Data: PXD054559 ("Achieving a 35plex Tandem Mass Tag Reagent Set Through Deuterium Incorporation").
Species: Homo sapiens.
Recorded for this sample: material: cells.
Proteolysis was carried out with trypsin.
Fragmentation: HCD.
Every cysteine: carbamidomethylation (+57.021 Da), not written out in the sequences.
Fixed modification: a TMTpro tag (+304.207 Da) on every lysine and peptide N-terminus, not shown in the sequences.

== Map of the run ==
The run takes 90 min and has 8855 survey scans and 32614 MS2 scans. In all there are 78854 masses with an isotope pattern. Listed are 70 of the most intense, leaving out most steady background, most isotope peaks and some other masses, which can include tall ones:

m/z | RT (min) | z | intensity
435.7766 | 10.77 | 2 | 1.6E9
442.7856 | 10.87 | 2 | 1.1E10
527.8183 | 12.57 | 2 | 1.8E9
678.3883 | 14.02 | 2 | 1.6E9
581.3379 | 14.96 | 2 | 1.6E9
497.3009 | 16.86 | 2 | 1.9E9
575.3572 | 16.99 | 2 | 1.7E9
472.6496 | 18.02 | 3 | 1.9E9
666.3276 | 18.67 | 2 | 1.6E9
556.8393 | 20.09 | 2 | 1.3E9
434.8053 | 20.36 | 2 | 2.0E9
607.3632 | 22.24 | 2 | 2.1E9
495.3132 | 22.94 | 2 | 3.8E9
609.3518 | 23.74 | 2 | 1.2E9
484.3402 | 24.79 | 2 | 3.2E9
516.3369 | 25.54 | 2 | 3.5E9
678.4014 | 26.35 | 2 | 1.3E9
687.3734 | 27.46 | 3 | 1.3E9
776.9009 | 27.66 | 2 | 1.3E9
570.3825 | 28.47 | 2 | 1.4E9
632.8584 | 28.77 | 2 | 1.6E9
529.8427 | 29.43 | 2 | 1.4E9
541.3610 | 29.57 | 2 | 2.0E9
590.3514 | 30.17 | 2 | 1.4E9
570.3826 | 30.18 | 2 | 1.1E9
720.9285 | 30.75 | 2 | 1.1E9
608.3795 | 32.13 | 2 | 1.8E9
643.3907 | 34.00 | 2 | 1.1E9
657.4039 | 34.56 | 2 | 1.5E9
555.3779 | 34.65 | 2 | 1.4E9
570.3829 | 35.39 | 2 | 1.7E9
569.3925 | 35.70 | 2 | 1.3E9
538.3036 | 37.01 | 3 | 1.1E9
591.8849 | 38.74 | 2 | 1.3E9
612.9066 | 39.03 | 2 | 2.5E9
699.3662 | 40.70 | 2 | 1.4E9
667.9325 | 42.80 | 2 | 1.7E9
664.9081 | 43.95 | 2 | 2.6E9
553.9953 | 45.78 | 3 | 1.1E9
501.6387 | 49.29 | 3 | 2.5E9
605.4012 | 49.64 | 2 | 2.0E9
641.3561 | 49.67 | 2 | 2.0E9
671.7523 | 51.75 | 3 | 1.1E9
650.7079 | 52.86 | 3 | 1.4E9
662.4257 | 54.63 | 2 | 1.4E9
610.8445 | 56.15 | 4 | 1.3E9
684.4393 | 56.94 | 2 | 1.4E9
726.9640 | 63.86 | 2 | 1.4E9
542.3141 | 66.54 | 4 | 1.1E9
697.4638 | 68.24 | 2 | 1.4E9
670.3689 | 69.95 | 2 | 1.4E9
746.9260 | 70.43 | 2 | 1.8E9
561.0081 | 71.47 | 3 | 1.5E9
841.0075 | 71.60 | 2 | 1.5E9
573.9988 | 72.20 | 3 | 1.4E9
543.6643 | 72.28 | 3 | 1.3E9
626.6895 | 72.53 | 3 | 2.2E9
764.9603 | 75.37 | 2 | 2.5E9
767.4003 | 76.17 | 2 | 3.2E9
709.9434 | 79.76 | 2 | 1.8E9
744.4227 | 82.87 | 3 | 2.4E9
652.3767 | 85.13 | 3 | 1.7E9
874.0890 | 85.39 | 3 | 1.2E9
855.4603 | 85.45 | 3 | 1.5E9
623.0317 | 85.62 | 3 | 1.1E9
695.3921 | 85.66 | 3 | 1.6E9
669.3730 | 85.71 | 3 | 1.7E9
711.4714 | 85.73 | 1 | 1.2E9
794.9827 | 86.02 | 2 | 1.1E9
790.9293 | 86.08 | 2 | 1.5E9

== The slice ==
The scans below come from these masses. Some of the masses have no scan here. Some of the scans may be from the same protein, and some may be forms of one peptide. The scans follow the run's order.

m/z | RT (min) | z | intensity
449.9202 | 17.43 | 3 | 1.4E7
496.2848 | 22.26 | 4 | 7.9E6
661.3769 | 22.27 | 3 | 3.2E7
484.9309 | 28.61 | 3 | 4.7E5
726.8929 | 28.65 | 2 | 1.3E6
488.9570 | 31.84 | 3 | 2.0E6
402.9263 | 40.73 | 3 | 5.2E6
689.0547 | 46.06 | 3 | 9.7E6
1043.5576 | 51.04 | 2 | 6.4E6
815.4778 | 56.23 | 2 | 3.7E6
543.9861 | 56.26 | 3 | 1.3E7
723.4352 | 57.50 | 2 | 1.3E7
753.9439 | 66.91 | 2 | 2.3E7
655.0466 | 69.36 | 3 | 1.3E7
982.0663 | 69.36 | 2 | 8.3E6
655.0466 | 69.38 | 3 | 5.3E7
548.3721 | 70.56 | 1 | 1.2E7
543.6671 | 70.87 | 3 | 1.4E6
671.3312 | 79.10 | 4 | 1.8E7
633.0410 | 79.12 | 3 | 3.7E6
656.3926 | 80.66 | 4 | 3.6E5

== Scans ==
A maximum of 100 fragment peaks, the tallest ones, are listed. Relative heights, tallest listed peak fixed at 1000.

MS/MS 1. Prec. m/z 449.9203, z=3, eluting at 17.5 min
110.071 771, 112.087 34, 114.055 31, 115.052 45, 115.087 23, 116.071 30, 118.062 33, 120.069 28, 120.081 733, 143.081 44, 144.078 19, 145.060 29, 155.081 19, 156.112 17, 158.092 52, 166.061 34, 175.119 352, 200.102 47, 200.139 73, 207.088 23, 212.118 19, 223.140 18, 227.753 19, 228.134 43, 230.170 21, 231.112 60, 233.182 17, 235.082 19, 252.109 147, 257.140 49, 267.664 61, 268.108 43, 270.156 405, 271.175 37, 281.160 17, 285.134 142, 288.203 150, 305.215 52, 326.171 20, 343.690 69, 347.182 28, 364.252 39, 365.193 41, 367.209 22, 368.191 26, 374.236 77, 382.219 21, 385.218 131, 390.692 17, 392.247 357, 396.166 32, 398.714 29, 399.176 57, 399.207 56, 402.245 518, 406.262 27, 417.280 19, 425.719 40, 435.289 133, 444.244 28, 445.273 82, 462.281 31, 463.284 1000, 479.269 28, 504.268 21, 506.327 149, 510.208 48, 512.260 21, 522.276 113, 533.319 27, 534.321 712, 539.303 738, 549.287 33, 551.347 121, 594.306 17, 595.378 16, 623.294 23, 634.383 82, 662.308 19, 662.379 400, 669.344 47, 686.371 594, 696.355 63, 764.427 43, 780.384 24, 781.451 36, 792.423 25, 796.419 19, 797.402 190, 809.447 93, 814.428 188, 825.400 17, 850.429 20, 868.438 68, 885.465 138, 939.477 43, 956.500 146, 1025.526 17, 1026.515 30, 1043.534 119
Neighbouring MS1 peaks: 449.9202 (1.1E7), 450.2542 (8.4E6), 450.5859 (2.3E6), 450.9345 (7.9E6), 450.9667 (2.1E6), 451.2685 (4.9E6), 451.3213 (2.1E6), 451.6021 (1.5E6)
Assignments:
110.071,immonium H
112.087,immonium R-NH3
115.087,int AA-CO
120.081,immonium F
143.081,int AA
158.092,y1-NH3
175.119,y1
200.102,int AQ
200.139,int NL-CO
228.134,int NL
252.109,int HN
257.140,int FH-CO
270.156,y4++
271.175,y2-NH3
285.134,int FH
288.203,y2
305.215,intact tag
343.690,y5++
364.252,a1
365.193,int HNL
385.218,y3-NH3
392.247,b1
399.176,int FHN
399.207,y6-NH3++
402.245,y3
435.289,a2
444.244,p-NH3+++
445.273,b2-H2O
463.284,b2
506.327,a3
512.260,int FHNL
522.276,y4-NH3
534.321,b3
539.303,y4
634.383,a4
662.379,b4
669.344,y5-NH3
686.371,y5
781.451,a5
792.423,b5-NH3
797.402,y6-NH3
809.447,b5
814.428,y6
868.438,y7-NH3
885.465,y7
939.477,y8-NH3
956.500,y8
Rank 1: SAAQFHNLR
Assignment confidence: confident

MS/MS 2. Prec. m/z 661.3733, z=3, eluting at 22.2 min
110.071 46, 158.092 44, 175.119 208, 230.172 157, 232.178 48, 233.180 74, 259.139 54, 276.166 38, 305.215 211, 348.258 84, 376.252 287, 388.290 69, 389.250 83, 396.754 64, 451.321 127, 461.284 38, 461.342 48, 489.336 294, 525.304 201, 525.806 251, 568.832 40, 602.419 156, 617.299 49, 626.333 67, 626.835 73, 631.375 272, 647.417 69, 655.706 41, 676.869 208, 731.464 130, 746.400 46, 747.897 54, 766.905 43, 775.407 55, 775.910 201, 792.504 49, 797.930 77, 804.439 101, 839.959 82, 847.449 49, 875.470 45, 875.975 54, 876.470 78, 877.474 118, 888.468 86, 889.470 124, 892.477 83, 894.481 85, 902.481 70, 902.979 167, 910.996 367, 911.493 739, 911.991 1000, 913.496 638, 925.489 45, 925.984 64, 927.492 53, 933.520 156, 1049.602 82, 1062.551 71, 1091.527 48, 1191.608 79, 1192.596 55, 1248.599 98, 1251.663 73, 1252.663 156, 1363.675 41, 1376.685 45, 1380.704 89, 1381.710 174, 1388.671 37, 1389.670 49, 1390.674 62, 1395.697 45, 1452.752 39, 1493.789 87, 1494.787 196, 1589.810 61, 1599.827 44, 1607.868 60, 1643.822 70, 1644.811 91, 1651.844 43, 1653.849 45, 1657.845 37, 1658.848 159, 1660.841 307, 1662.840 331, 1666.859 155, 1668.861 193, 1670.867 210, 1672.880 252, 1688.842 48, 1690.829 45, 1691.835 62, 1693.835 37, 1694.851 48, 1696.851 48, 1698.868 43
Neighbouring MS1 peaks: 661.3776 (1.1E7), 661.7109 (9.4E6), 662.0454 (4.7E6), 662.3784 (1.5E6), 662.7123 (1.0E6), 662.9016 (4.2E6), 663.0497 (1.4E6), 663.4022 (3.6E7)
Assignments:
305.215,intact tag
348.258,a1
376.252,b1
396.754,y4++
451.321,y1
461.342,a2
489.336,b2
525.304,y6++
525.806,y6++ 13C
602.419,b3
626.333,y8++
626.835,y8++ 13C
647.417,y3-NH3
655.706,p-NH3+++
731.464,b4
792.504,y4
933.520,b6
1049.602,y6
1251.663,y8
1363.675,y9-NH3
1380.704,y9
1493.789,y10
Rank 1: AIIESDQEQGRK
Assignment confidence: fairly confident

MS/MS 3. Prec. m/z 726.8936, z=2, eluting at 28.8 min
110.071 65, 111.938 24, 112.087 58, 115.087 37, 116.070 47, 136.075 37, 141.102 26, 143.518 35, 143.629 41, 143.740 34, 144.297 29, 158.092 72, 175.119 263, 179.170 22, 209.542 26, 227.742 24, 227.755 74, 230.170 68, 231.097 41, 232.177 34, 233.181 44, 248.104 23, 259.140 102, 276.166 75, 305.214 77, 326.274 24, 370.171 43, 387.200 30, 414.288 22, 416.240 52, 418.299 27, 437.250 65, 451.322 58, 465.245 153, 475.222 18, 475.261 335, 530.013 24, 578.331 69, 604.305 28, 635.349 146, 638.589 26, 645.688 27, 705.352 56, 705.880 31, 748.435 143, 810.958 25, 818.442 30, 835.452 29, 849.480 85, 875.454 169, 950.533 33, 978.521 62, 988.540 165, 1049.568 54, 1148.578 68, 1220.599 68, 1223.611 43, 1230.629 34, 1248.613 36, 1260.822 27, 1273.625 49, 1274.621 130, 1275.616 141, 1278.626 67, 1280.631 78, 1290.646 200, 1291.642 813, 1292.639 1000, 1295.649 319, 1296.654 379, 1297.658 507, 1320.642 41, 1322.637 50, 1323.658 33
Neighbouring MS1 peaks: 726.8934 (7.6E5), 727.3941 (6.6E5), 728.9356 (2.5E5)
Assignments:
112.087,immonium R-NH3
158.092,y1-NH3
175.119,y1
259.140,y2-NH3
276.166,y2
305.214,intact tag
387.200,y3-NH3
437.250,a1
465.245,b1
475.261,y4
578.331,b2
604.305,y5
635.349,b3
705.352,y6
748.435,b4
818.442,y7
849.480,b5
875.454,y8
950.533,a6
978.521,b6
988.540,y9
1049.568,b7
Rank 1: CLGLTEAQTR
Assignment confidence: confident

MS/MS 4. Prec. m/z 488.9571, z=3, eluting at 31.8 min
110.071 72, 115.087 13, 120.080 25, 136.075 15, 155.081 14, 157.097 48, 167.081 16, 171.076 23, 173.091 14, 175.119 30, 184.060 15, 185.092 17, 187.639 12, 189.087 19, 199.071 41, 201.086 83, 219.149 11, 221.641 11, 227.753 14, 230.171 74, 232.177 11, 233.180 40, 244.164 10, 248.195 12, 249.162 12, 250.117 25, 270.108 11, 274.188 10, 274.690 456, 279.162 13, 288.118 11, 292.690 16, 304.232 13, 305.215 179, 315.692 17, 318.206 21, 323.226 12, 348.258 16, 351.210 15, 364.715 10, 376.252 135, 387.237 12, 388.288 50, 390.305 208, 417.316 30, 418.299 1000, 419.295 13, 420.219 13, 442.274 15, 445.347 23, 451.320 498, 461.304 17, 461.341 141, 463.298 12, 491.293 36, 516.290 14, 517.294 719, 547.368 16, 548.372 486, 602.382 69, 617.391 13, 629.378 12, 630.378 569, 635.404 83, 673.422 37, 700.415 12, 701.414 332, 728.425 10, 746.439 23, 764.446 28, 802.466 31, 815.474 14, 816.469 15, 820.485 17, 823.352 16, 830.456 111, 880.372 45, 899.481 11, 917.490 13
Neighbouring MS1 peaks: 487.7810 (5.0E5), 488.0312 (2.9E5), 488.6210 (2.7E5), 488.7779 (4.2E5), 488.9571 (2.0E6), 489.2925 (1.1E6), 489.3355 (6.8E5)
Assignments:
157.097,int SP-CO
167.081,int SP-H2O
173.091,int AE-CO
185.092,int SP
201.086,int AE
270.108,int AES-H2O
274.690,y2++
288.118,int AES
305.215,intact tag
318.206,y3++
451.320,y1
517.294,b2
548.372,y2
602.382,a3
617.391,y3-H2O
630.378,b3
635.404,y3
673.422,a4
701.414,b4
746.439,y4-H2O
764.446,y4
802.466,a5
830.456,b5
899.481,b6-H2O
917.490,b6
Rank 1: PDLAESPK
Assignment confidence: fairly confident

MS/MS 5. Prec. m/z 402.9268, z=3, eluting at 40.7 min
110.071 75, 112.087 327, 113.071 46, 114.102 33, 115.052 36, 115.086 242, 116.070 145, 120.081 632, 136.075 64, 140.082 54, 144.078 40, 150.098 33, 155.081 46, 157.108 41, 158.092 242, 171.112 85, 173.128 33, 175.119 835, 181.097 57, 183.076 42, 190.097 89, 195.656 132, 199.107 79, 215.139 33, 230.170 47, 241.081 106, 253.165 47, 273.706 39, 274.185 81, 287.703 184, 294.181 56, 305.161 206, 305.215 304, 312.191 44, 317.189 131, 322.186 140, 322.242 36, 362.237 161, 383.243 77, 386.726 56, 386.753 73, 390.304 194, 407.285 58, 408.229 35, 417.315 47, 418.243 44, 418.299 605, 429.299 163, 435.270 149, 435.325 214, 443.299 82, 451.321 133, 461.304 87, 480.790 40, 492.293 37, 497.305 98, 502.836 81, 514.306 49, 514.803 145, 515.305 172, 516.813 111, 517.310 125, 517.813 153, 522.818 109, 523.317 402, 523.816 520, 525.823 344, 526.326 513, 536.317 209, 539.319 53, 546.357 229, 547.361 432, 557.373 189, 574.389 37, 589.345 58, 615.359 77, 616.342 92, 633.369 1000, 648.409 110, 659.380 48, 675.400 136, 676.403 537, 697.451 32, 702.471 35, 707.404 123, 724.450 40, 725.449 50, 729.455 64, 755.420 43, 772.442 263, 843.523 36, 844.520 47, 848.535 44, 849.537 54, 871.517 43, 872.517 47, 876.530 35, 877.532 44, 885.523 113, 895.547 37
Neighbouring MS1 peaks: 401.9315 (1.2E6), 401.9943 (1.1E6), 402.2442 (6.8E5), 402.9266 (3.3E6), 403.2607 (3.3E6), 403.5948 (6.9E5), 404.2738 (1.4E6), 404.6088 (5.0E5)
Assignments:
112.087,immonium R-NH3
120.081,immonium F
157.108,y1-H2O
158.092,y1-NH3
175.119,y1
287.703,b2++
294.181,int PTL-H2O
305.161,y2-NH3
305.215,intact tag
312.191,int PTL
317.189,y5++
322.186,y2
386.726,y6-NH3++
386.753,b4++
390.304,a1
418.243,y3-NH3
418.299,b1
435.270,y3
443.299,b5++
536.317,y4
557.373,b2-NH3
615.359,y5-H2O
616.342,y5-NH3
633.369,y5
772.442,y6-NH3
Rank 1: LRPTLFR
Assignment confidence: confident

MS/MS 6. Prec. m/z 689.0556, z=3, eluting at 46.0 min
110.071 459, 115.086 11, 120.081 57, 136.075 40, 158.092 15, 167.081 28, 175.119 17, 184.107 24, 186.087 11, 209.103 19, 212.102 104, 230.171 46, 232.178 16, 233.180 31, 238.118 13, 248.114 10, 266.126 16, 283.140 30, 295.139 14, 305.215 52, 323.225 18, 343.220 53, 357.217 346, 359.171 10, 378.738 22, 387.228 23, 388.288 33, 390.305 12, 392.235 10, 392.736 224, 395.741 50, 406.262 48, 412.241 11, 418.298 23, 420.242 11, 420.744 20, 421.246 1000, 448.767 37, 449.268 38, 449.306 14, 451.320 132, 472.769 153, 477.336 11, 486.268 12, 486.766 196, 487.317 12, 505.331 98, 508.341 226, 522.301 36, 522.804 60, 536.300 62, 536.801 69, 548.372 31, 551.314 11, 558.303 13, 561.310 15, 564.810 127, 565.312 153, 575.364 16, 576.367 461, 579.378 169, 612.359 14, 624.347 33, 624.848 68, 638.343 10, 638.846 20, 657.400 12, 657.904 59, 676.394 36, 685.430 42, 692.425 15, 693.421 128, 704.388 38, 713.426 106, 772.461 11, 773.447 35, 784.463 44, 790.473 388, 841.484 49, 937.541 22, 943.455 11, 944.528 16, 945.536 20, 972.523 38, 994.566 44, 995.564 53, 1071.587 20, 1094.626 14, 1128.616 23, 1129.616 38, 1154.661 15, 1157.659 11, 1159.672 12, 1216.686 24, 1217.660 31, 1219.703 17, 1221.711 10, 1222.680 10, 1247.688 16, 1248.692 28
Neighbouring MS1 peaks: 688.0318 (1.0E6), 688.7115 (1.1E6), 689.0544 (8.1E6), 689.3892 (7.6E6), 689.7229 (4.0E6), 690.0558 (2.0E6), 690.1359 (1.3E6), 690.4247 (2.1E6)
Assignments:
110.071,immonium H
120.081,immonium F
158.092,int NA-CO
184.107,int PN-CO
186.087,int NA
209.103,int AH
212.102,int PN
266.126,int HAG
283.140,int PNA
305.215,intact tag
357.217,b4++
359.171,int FPN
387.228,y5-NH3++
392.736,b5++
395.741,y5++
406.262,b1
412.241,b6-H2O++
421.246,b6++
451.320,y1
477.336,a2
486.766,b7++
487.317,b2-H2O
505.331,b2
508.341,y2
536.300,b8++
536.801,b8++ 13C
548.372,a3
564.810,b9++
565.312,b9++ 13C
576.367,b3
579.378,y3
638.343,b10++
676.394,y4-NH3
685.430,a4
693.421,y4
713.426,b4
773.447,y5-NH3
784.463,b5
790.473,y5
841.484,b6
937.541,y6
944.528,a7
972.523,b7
994.566,y7
995.564,y7 13C
1071.587,b8
1128.616,b9
Rank 1: TVAHAGMVGFPNAGK
Assignment confidence: confident

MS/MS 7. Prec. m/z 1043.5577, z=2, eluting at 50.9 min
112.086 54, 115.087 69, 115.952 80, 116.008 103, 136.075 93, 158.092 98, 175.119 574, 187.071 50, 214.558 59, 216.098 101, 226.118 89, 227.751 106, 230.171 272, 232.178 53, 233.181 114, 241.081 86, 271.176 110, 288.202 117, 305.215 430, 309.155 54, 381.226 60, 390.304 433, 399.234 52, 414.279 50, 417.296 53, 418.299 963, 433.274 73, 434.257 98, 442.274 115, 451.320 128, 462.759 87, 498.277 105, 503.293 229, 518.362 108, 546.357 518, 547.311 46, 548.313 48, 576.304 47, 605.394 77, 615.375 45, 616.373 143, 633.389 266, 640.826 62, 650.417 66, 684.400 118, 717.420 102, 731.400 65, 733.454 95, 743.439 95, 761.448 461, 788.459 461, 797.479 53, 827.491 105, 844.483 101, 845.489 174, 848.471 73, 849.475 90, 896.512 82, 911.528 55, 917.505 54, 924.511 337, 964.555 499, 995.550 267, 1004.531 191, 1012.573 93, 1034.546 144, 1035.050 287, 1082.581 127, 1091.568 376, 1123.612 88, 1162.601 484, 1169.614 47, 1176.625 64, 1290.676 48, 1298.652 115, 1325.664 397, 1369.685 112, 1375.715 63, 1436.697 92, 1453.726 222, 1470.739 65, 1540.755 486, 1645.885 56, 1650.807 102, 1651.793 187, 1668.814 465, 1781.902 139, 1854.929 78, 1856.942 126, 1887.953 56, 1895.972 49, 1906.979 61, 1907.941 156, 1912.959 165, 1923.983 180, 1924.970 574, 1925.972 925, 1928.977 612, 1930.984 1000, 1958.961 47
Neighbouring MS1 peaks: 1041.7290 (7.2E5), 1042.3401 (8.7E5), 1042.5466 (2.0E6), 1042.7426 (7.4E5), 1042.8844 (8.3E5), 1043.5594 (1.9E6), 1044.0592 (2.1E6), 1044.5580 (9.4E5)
Assignments:
112.086,immonium R-NH3
136.075,immonium Y
158.092,y1-NH3
175.119,y1
216.098,int QS
271.176,y2-NH3
288.202,y2
305.215,intact tag
390.304,a1
399.234,y3-NH3
418.299,b1
503.293,y4
518.362,a2
546.357,b2
605.394,a3
615.375,b3-H2O
616.373,y5
633.389,b3
717.420,y6
733.454,a4
743.439,b4-H2O
761.448,b4
788.459,y7
896.512,a5
917.505,y8
924.511,b5
995.550,b6
1004.531,y9
1034.546,p-H2O++
1035.050,p-NH3++
1082.581,b7
1091.568,y10
1162.601,y11
1169.614,b8
1298.652,b9
1325.664,y12
1369.685,b10
1436.697,y13-NH3
1453.726,y13
1470.739,b11
1540.755,y14
1650.807,y15-H2O
1651.793,y15-NH3
1668.814,y15
1781.902,b14-NH3
Rank 1: LQSQYASSEATISQLR
Assignment confidence: confident

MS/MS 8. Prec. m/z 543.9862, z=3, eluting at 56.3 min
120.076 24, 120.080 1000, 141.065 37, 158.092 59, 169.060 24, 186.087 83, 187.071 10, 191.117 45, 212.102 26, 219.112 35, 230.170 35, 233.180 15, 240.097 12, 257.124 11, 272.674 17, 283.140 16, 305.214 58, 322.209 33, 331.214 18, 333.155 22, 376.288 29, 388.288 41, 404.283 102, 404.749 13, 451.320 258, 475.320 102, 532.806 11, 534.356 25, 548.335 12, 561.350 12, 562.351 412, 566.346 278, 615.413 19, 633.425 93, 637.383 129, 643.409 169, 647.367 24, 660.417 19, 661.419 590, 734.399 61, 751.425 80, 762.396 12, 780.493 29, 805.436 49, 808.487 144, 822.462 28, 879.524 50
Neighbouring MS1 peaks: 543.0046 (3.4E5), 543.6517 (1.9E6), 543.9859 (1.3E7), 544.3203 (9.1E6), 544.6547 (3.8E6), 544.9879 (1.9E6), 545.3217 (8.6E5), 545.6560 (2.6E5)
Assignments:
120.080,immonium F
158.092,int AN-CO
186.087,int AN
187.071,int AD
191.117,int FA-CO
219.112,int FA
257.124,int ANA
305.214,intact tag
333.155,int FAN
376.288,a1
404.283,b1
451.320,y1
475.320,b2
534.356,a3
548.335,y2-H2O
562.351,b3
566.346,y2
633.425,a4
637.383,y3
643.409,b4-H2O
661.419,b4
734.399,y4-NH3
751.425,y4
780.493,a5
805.436,y5-NH3
808.487,b5
822.462,y5
879.524,b6
Rank 1: VASVFANADK
Assignment confidence: confident

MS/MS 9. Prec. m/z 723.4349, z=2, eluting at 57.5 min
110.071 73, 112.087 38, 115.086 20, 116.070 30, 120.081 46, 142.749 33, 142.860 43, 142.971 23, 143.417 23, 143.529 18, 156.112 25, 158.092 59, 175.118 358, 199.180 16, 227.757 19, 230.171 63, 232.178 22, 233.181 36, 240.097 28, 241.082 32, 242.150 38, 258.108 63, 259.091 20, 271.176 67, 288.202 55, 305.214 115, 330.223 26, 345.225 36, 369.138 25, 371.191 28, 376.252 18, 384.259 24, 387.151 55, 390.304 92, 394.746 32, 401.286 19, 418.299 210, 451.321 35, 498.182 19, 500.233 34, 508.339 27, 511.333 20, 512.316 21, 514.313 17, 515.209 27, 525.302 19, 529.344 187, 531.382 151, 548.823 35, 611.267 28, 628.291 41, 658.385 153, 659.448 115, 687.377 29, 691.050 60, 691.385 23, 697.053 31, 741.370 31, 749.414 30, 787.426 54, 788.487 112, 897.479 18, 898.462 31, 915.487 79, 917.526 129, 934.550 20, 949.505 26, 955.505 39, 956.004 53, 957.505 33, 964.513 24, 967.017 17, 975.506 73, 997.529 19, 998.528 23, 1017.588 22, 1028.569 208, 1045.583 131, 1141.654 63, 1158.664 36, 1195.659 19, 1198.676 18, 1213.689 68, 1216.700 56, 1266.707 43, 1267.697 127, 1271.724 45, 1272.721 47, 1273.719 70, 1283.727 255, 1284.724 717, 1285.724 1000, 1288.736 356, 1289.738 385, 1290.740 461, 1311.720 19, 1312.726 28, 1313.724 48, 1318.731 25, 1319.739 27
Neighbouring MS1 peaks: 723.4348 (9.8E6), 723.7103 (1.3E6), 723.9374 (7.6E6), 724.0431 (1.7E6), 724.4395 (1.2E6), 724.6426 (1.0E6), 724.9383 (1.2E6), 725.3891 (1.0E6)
Assignments:
112.087,immonium R-NH3
158.092,y1-NH3
175.118,y1
271.176,y2-NH3
288.202,y2
305.214,intact tag
369.138,int QEE-H2O
371.191,int IQE
384.259,y3-NH3
387.151,int QEE
390.304,a1
401.286,y3
418.299,b1
500.233,int IQEE
511.333,y4-H2O
512.316,y4-NH3
515.209,int QEEQ
529.344,y4
531.382,b2
658.385,y5
659.448,b3
787.426,y6
788.487,b4
897.479,y7-H2O
898.462,y7-NH3
915.487,y7
917.526,b5
1017.588,a6
1028.569,y8
1045.583,b6
1158.664,b7
Rank 1: LIQEEQILR
Assignment confidence: confident

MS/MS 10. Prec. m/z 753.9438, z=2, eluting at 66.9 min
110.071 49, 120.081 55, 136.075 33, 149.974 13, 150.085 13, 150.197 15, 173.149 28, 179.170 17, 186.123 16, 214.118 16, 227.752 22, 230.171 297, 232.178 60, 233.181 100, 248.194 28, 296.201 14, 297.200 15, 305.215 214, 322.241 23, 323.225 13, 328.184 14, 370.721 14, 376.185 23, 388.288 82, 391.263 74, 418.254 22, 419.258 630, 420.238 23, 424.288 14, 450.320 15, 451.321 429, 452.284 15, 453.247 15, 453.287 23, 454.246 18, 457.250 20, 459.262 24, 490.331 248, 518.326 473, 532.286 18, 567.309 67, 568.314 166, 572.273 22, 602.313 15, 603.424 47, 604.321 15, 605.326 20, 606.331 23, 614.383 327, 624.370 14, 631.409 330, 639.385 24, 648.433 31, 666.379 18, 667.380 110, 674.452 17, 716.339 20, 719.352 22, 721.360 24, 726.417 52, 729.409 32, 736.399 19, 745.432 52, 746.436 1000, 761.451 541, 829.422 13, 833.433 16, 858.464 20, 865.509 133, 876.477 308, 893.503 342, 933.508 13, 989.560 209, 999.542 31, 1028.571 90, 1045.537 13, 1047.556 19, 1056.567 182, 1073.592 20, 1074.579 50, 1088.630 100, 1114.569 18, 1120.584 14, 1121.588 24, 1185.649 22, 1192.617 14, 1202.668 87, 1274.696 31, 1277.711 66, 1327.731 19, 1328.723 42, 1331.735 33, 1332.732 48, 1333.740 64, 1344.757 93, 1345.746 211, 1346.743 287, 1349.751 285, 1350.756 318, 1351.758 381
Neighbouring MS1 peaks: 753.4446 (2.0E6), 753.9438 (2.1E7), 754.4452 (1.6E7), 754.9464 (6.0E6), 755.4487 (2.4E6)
Assignments:
120.081,immonium F
136.075,immonium Y
305.215,intact tag
328.184,int VLD
376.185,int LDF
391.263,a1
419.258,b1
451.321,y1
490.331,a2
518.326,b2
614.383,y2
631.409,b3
729.409,b4-NH3
745.432,p-NH3++
746.436,b4
761.451,y3
858.464,y4-H2O
865.509,a5
876.477,y4
893.503,b5
989.560,y5
1028.571,a6
1056.567,b6
1088.630,y6
Rank 1: NVLDFYK
Assignment confidence: confident

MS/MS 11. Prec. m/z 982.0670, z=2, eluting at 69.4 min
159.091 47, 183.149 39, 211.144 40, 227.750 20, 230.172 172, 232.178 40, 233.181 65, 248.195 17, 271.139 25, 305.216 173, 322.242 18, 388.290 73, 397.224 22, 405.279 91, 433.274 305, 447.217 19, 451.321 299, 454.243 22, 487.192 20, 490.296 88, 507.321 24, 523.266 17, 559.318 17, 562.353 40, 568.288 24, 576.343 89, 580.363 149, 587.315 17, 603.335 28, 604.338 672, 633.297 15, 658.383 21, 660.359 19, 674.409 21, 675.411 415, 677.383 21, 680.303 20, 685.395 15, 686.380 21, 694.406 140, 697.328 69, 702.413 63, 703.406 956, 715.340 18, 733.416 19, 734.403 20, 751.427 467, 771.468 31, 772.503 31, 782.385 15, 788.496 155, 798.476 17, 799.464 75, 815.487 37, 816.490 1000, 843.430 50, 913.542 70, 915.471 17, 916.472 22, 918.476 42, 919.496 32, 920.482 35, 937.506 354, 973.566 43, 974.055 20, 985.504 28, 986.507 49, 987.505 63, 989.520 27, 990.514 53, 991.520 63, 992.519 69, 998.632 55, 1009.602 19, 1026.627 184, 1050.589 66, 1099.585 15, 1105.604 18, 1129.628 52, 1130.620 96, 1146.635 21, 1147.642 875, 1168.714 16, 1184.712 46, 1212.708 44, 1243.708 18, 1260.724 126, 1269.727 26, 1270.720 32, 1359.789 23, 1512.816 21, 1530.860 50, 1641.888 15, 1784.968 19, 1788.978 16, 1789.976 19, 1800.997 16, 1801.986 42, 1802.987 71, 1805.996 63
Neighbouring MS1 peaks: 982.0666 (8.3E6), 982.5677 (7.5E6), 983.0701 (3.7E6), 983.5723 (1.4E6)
Assignments:
159.091,immonium W
183.149,int LP-CO
211.144,int LP
271.139,int GNV
305.216,intact tag
397.224,int PLW
405.279,a1
433.274,b1
451.321,y1
454.243,int PLWG
487.192,int WGNE
490.296,b2
562.353,y2-H2O
568.288,int PLWGN
576.343,a3
580.363,y2
587.315,b3-NH3
604.338,b3
675.411,a4
677.383,y3-NH3
685.395,b4-H2O
686.380,b4-NH3
694.406,y3
697.328,int PLWGNE
703.406,b4
733.416,y4-H2O
734.403,y4-NH3
751.427,y4
788.496,a5
798.476,b5-H2O
799.464,b5-NH3
816.490,b5
913.542,b6
919.496,y5-H2O
920.482,y5-NH3
937.506,y5
998.632,a7
1009.602,b7-NH3
1026.627,b7
1050.589,y6
1129.628,y7-H2O
1130.620,y7-NH3
1147.642,y7
1184.712,a8
1212.708,b8
1243.708,y8-NH3
1260.724,y8
1269.727,b9
1270.720,b9 13C
1359.789,y9
1512.816,b11
1530.860,y11
Rank 1: QGNVLPLWGNEK
Assignment confidence: confident

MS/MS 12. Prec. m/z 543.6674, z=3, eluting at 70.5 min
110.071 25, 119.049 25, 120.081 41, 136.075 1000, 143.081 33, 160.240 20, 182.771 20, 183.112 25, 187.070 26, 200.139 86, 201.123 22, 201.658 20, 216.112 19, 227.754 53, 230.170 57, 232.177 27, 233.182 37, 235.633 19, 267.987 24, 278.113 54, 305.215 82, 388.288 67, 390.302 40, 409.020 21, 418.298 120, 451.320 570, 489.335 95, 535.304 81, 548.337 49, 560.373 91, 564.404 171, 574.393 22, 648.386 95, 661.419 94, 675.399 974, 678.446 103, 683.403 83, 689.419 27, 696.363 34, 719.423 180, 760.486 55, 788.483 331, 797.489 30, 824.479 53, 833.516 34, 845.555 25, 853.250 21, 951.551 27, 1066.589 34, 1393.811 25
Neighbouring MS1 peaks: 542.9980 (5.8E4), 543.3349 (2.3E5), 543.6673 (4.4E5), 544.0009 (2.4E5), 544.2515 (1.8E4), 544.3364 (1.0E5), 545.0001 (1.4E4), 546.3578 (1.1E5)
Assignments:
136.075,immonium Y
143.081,int AA
187.070,int AD
278.113,int YN
305.215,intact tag
390.302,a1
418.298,b1
451.320,y1
489.335,b2
560.373,b3
564.404,y2
661.419,y3-NH3
675.399,b4
678.446,y3
760.486,a5
788.483,b5
824.479,y4-NH3
951.551,b6
Rank 1: LAADLYNIK
Assignment confidence: confident

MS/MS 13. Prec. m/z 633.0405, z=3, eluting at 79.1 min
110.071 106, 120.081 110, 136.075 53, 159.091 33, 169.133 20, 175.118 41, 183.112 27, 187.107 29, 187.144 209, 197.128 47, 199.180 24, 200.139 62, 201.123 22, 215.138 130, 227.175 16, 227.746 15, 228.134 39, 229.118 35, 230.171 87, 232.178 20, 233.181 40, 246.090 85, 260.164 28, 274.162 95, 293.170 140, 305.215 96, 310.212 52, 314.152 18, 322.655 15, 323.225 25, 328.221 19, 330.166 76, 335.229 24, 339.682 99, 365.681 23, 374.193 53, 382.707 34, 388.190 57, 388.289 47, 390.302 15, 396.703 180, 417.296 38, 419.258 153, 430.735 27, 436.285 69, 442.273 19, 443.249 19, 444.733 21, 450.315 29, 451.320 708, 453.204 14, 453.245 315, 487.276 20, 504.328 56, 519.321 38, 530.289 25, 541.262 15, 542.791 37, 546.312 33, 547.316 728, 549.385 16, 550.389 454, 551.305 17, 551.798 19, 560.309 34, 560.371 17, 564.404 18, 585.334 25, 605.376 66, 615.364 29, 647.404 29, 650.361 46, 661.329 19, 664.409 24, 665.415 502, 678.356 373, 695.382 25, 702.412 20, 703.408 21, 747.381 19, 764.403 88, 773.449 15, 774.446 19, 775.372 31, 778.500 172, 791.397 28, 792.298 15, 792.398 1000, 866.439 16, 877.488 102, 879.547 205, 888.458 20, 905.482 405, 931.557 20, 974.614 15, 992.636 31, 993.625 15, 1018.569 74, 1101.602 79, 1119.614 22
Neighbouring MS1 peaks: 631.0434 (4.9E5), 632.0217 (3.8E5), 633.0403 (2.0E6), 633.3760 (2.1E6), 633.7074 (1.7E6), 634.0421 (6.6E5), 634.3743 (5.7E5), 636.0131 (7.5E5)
Assignments:
187.144,int LT-CO
197.128,int LT-H2O
199.180,int LL-CO
200.139,int NL-CO
201.123,int LD-CO
215.138,int LT
227.175,int LL
228.134,int NL
229.118,int LD
246.090,int MN
305.215,intact tag
310.212,int LLT-H2O
328.221,int LLT
330.166,int TLD
419.258,b1
443.249,int LTLD
451.320,y1
519.321,a2
530.289,b2-NH3
547.316,b2
550.389,y2
647.404,y3-H2O
650.361,a3
661.329,b3-NH3
665.415,y3
678.356,b3
764.403,a4
775.372,b4-NH3
778.500,y4
792.398,b4
877.488,a5
879.547,y5
888.458,b5-NH3
905.482,b5
974.614,y6-H2O
992.636,y6
1018.569,b6
1101.602,b7-H2O
1119.614,b7
Rank 1: NQMNLLTLDVK
Assignment confidence: confident

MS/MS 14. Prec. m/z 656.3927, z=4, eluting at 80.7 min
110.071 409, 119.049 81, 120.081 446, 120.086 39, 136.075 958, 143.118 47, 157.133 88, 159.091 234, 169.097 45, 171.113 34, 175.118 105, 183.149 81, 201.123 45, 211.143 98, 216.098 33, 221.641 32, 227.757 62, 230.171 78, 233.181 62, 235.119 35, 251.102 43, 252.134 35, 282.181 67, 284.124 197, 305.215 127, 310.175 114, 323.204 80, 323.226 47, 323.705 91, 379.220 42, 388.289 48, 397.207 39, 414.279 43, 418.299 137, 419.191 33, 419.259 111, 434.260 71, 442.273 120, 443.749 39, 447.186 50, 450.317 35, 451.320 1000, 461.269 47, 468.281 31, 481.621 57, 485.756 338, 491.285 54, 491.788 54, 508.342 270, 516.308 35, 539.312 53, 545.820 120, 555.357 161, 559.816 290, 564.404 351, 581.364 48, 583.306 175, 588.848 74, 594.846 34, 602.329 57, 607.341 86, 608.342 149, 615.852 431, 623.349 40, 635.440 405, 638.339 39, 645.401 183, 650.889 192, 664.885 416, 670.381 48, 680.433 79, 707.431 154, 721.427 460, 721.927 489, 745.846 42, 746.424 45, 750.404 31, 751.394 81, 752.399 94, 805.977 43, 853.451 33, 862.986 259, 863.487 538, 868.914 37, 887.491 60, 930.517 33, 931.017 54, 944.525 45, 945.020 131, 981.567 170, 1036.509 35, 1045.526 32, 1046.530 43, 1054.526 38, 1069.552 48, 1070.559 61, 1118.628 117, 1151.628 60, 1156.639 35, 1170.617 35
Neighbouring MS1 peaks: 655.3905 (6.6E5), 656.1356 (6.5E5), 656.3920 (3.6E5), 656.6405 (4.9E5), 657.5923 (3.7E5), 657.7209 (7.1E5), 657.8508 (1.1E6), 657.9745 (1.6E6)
Assignments:
110.071,immonium H
136.075,immonium Y
143.118,int VA-CO
169.097,int PA
171.113,int VA
183.149,int LP-CO
211.143,int LP
221.641,b1++
235.119,int HP
282.181,int IPA
284.124,int PAD
305.215,intact tag
397.207,int IPAD
414.279,a1
442.273,b1
447.186,int PADY
451.320,y1
491.285,b6++
491.788,b6++ 13C
545.820,y17++++
555.357,b2
559.816,b7++
564.404,y2
607.341,int PIIPAD
608.342,b8++
635.440,y3
664.885,b9++
721.427,b10++
721.927,b10++ 13C
862.986,b13++
863.487,b13++ 13C
944.525,b14++
945.020,b14++ 13C
981.567,b6
1118.628,b7
Rank 1: HLPTLDHPIIPADYVAIK with an M+1 precursor
Assignment confidence: fairly confident

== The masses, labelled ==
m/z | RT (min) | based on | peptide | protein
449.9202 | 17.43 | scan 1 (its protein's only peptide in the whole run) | SAAQFHNLR | PTCD1 (rests on one peptide)
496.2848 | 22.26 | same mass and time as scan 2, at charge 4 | AIIESDQEQGRK | SCRN1
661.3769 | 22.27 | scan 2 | AIIESDQEQGRK | SCRN1
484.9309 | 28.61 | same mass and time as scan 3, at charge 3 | CLGLTEAQTR | CPS1
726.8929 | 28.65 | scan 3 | CLGLTEAQTR | CPS1
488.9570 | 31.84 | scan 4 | PDLAESPK | -
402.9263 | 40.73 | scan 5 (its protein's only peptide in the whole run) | LRPTLFR | GGA2 (rests on one peptide)
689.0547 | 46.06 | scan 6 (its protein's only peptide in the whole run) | TVAHAGMVGFPNAGK | MTG2 (rests on one peptide)
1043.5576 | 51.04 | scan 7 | LQSQYASSEATISQLR | EEA1
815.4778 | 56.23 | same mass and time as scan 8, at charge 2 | VASVFANADK | PBRM1
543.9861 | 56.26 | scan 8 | VASVFANADK | PBRM1
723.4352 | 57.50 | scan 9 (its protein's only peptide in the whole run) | LIQEEQILR | TTC17 (rests on one peptide)
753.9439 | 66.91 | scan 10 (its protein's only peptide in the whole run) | NVLDFYK | SMG5 (rests on one peptide)
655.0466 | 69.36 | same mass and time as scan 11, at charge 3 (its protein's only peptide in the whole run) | QGNVLPLWGNEK | PRPF38B (rests on one peptide)
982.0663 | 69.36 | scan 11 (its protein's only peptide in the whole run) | QGNVLPLWGNEK | PRPF38B (rests on one peptide)
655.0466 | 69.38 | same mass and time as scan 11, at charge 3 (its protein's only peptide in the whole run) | QGNVLPLWGNEK | PRPF38B (rests on one peptide)
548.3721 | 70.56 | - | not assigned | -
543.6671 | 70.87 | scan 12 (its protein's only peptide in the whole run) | LAADLYNIK | ASAP1 (rests on one peptide)
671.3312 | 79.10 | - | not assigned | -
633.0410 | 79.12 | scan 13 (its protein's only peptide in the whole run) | NQMNLLTLDVK | MFN1 (rests on one peptide)
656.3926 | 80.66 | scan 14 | HLPTLDHPIIPADYVAIK with an M+1 precursor | CPS1

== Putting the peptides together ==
- Scans 3 and 14: 2 peptides of Carbamoyl-phosphate synthase [ammonia], mitochondrial (CPS1, P31327). These scans cover residues 920-929 and 1292-1309 of its 1500 residues.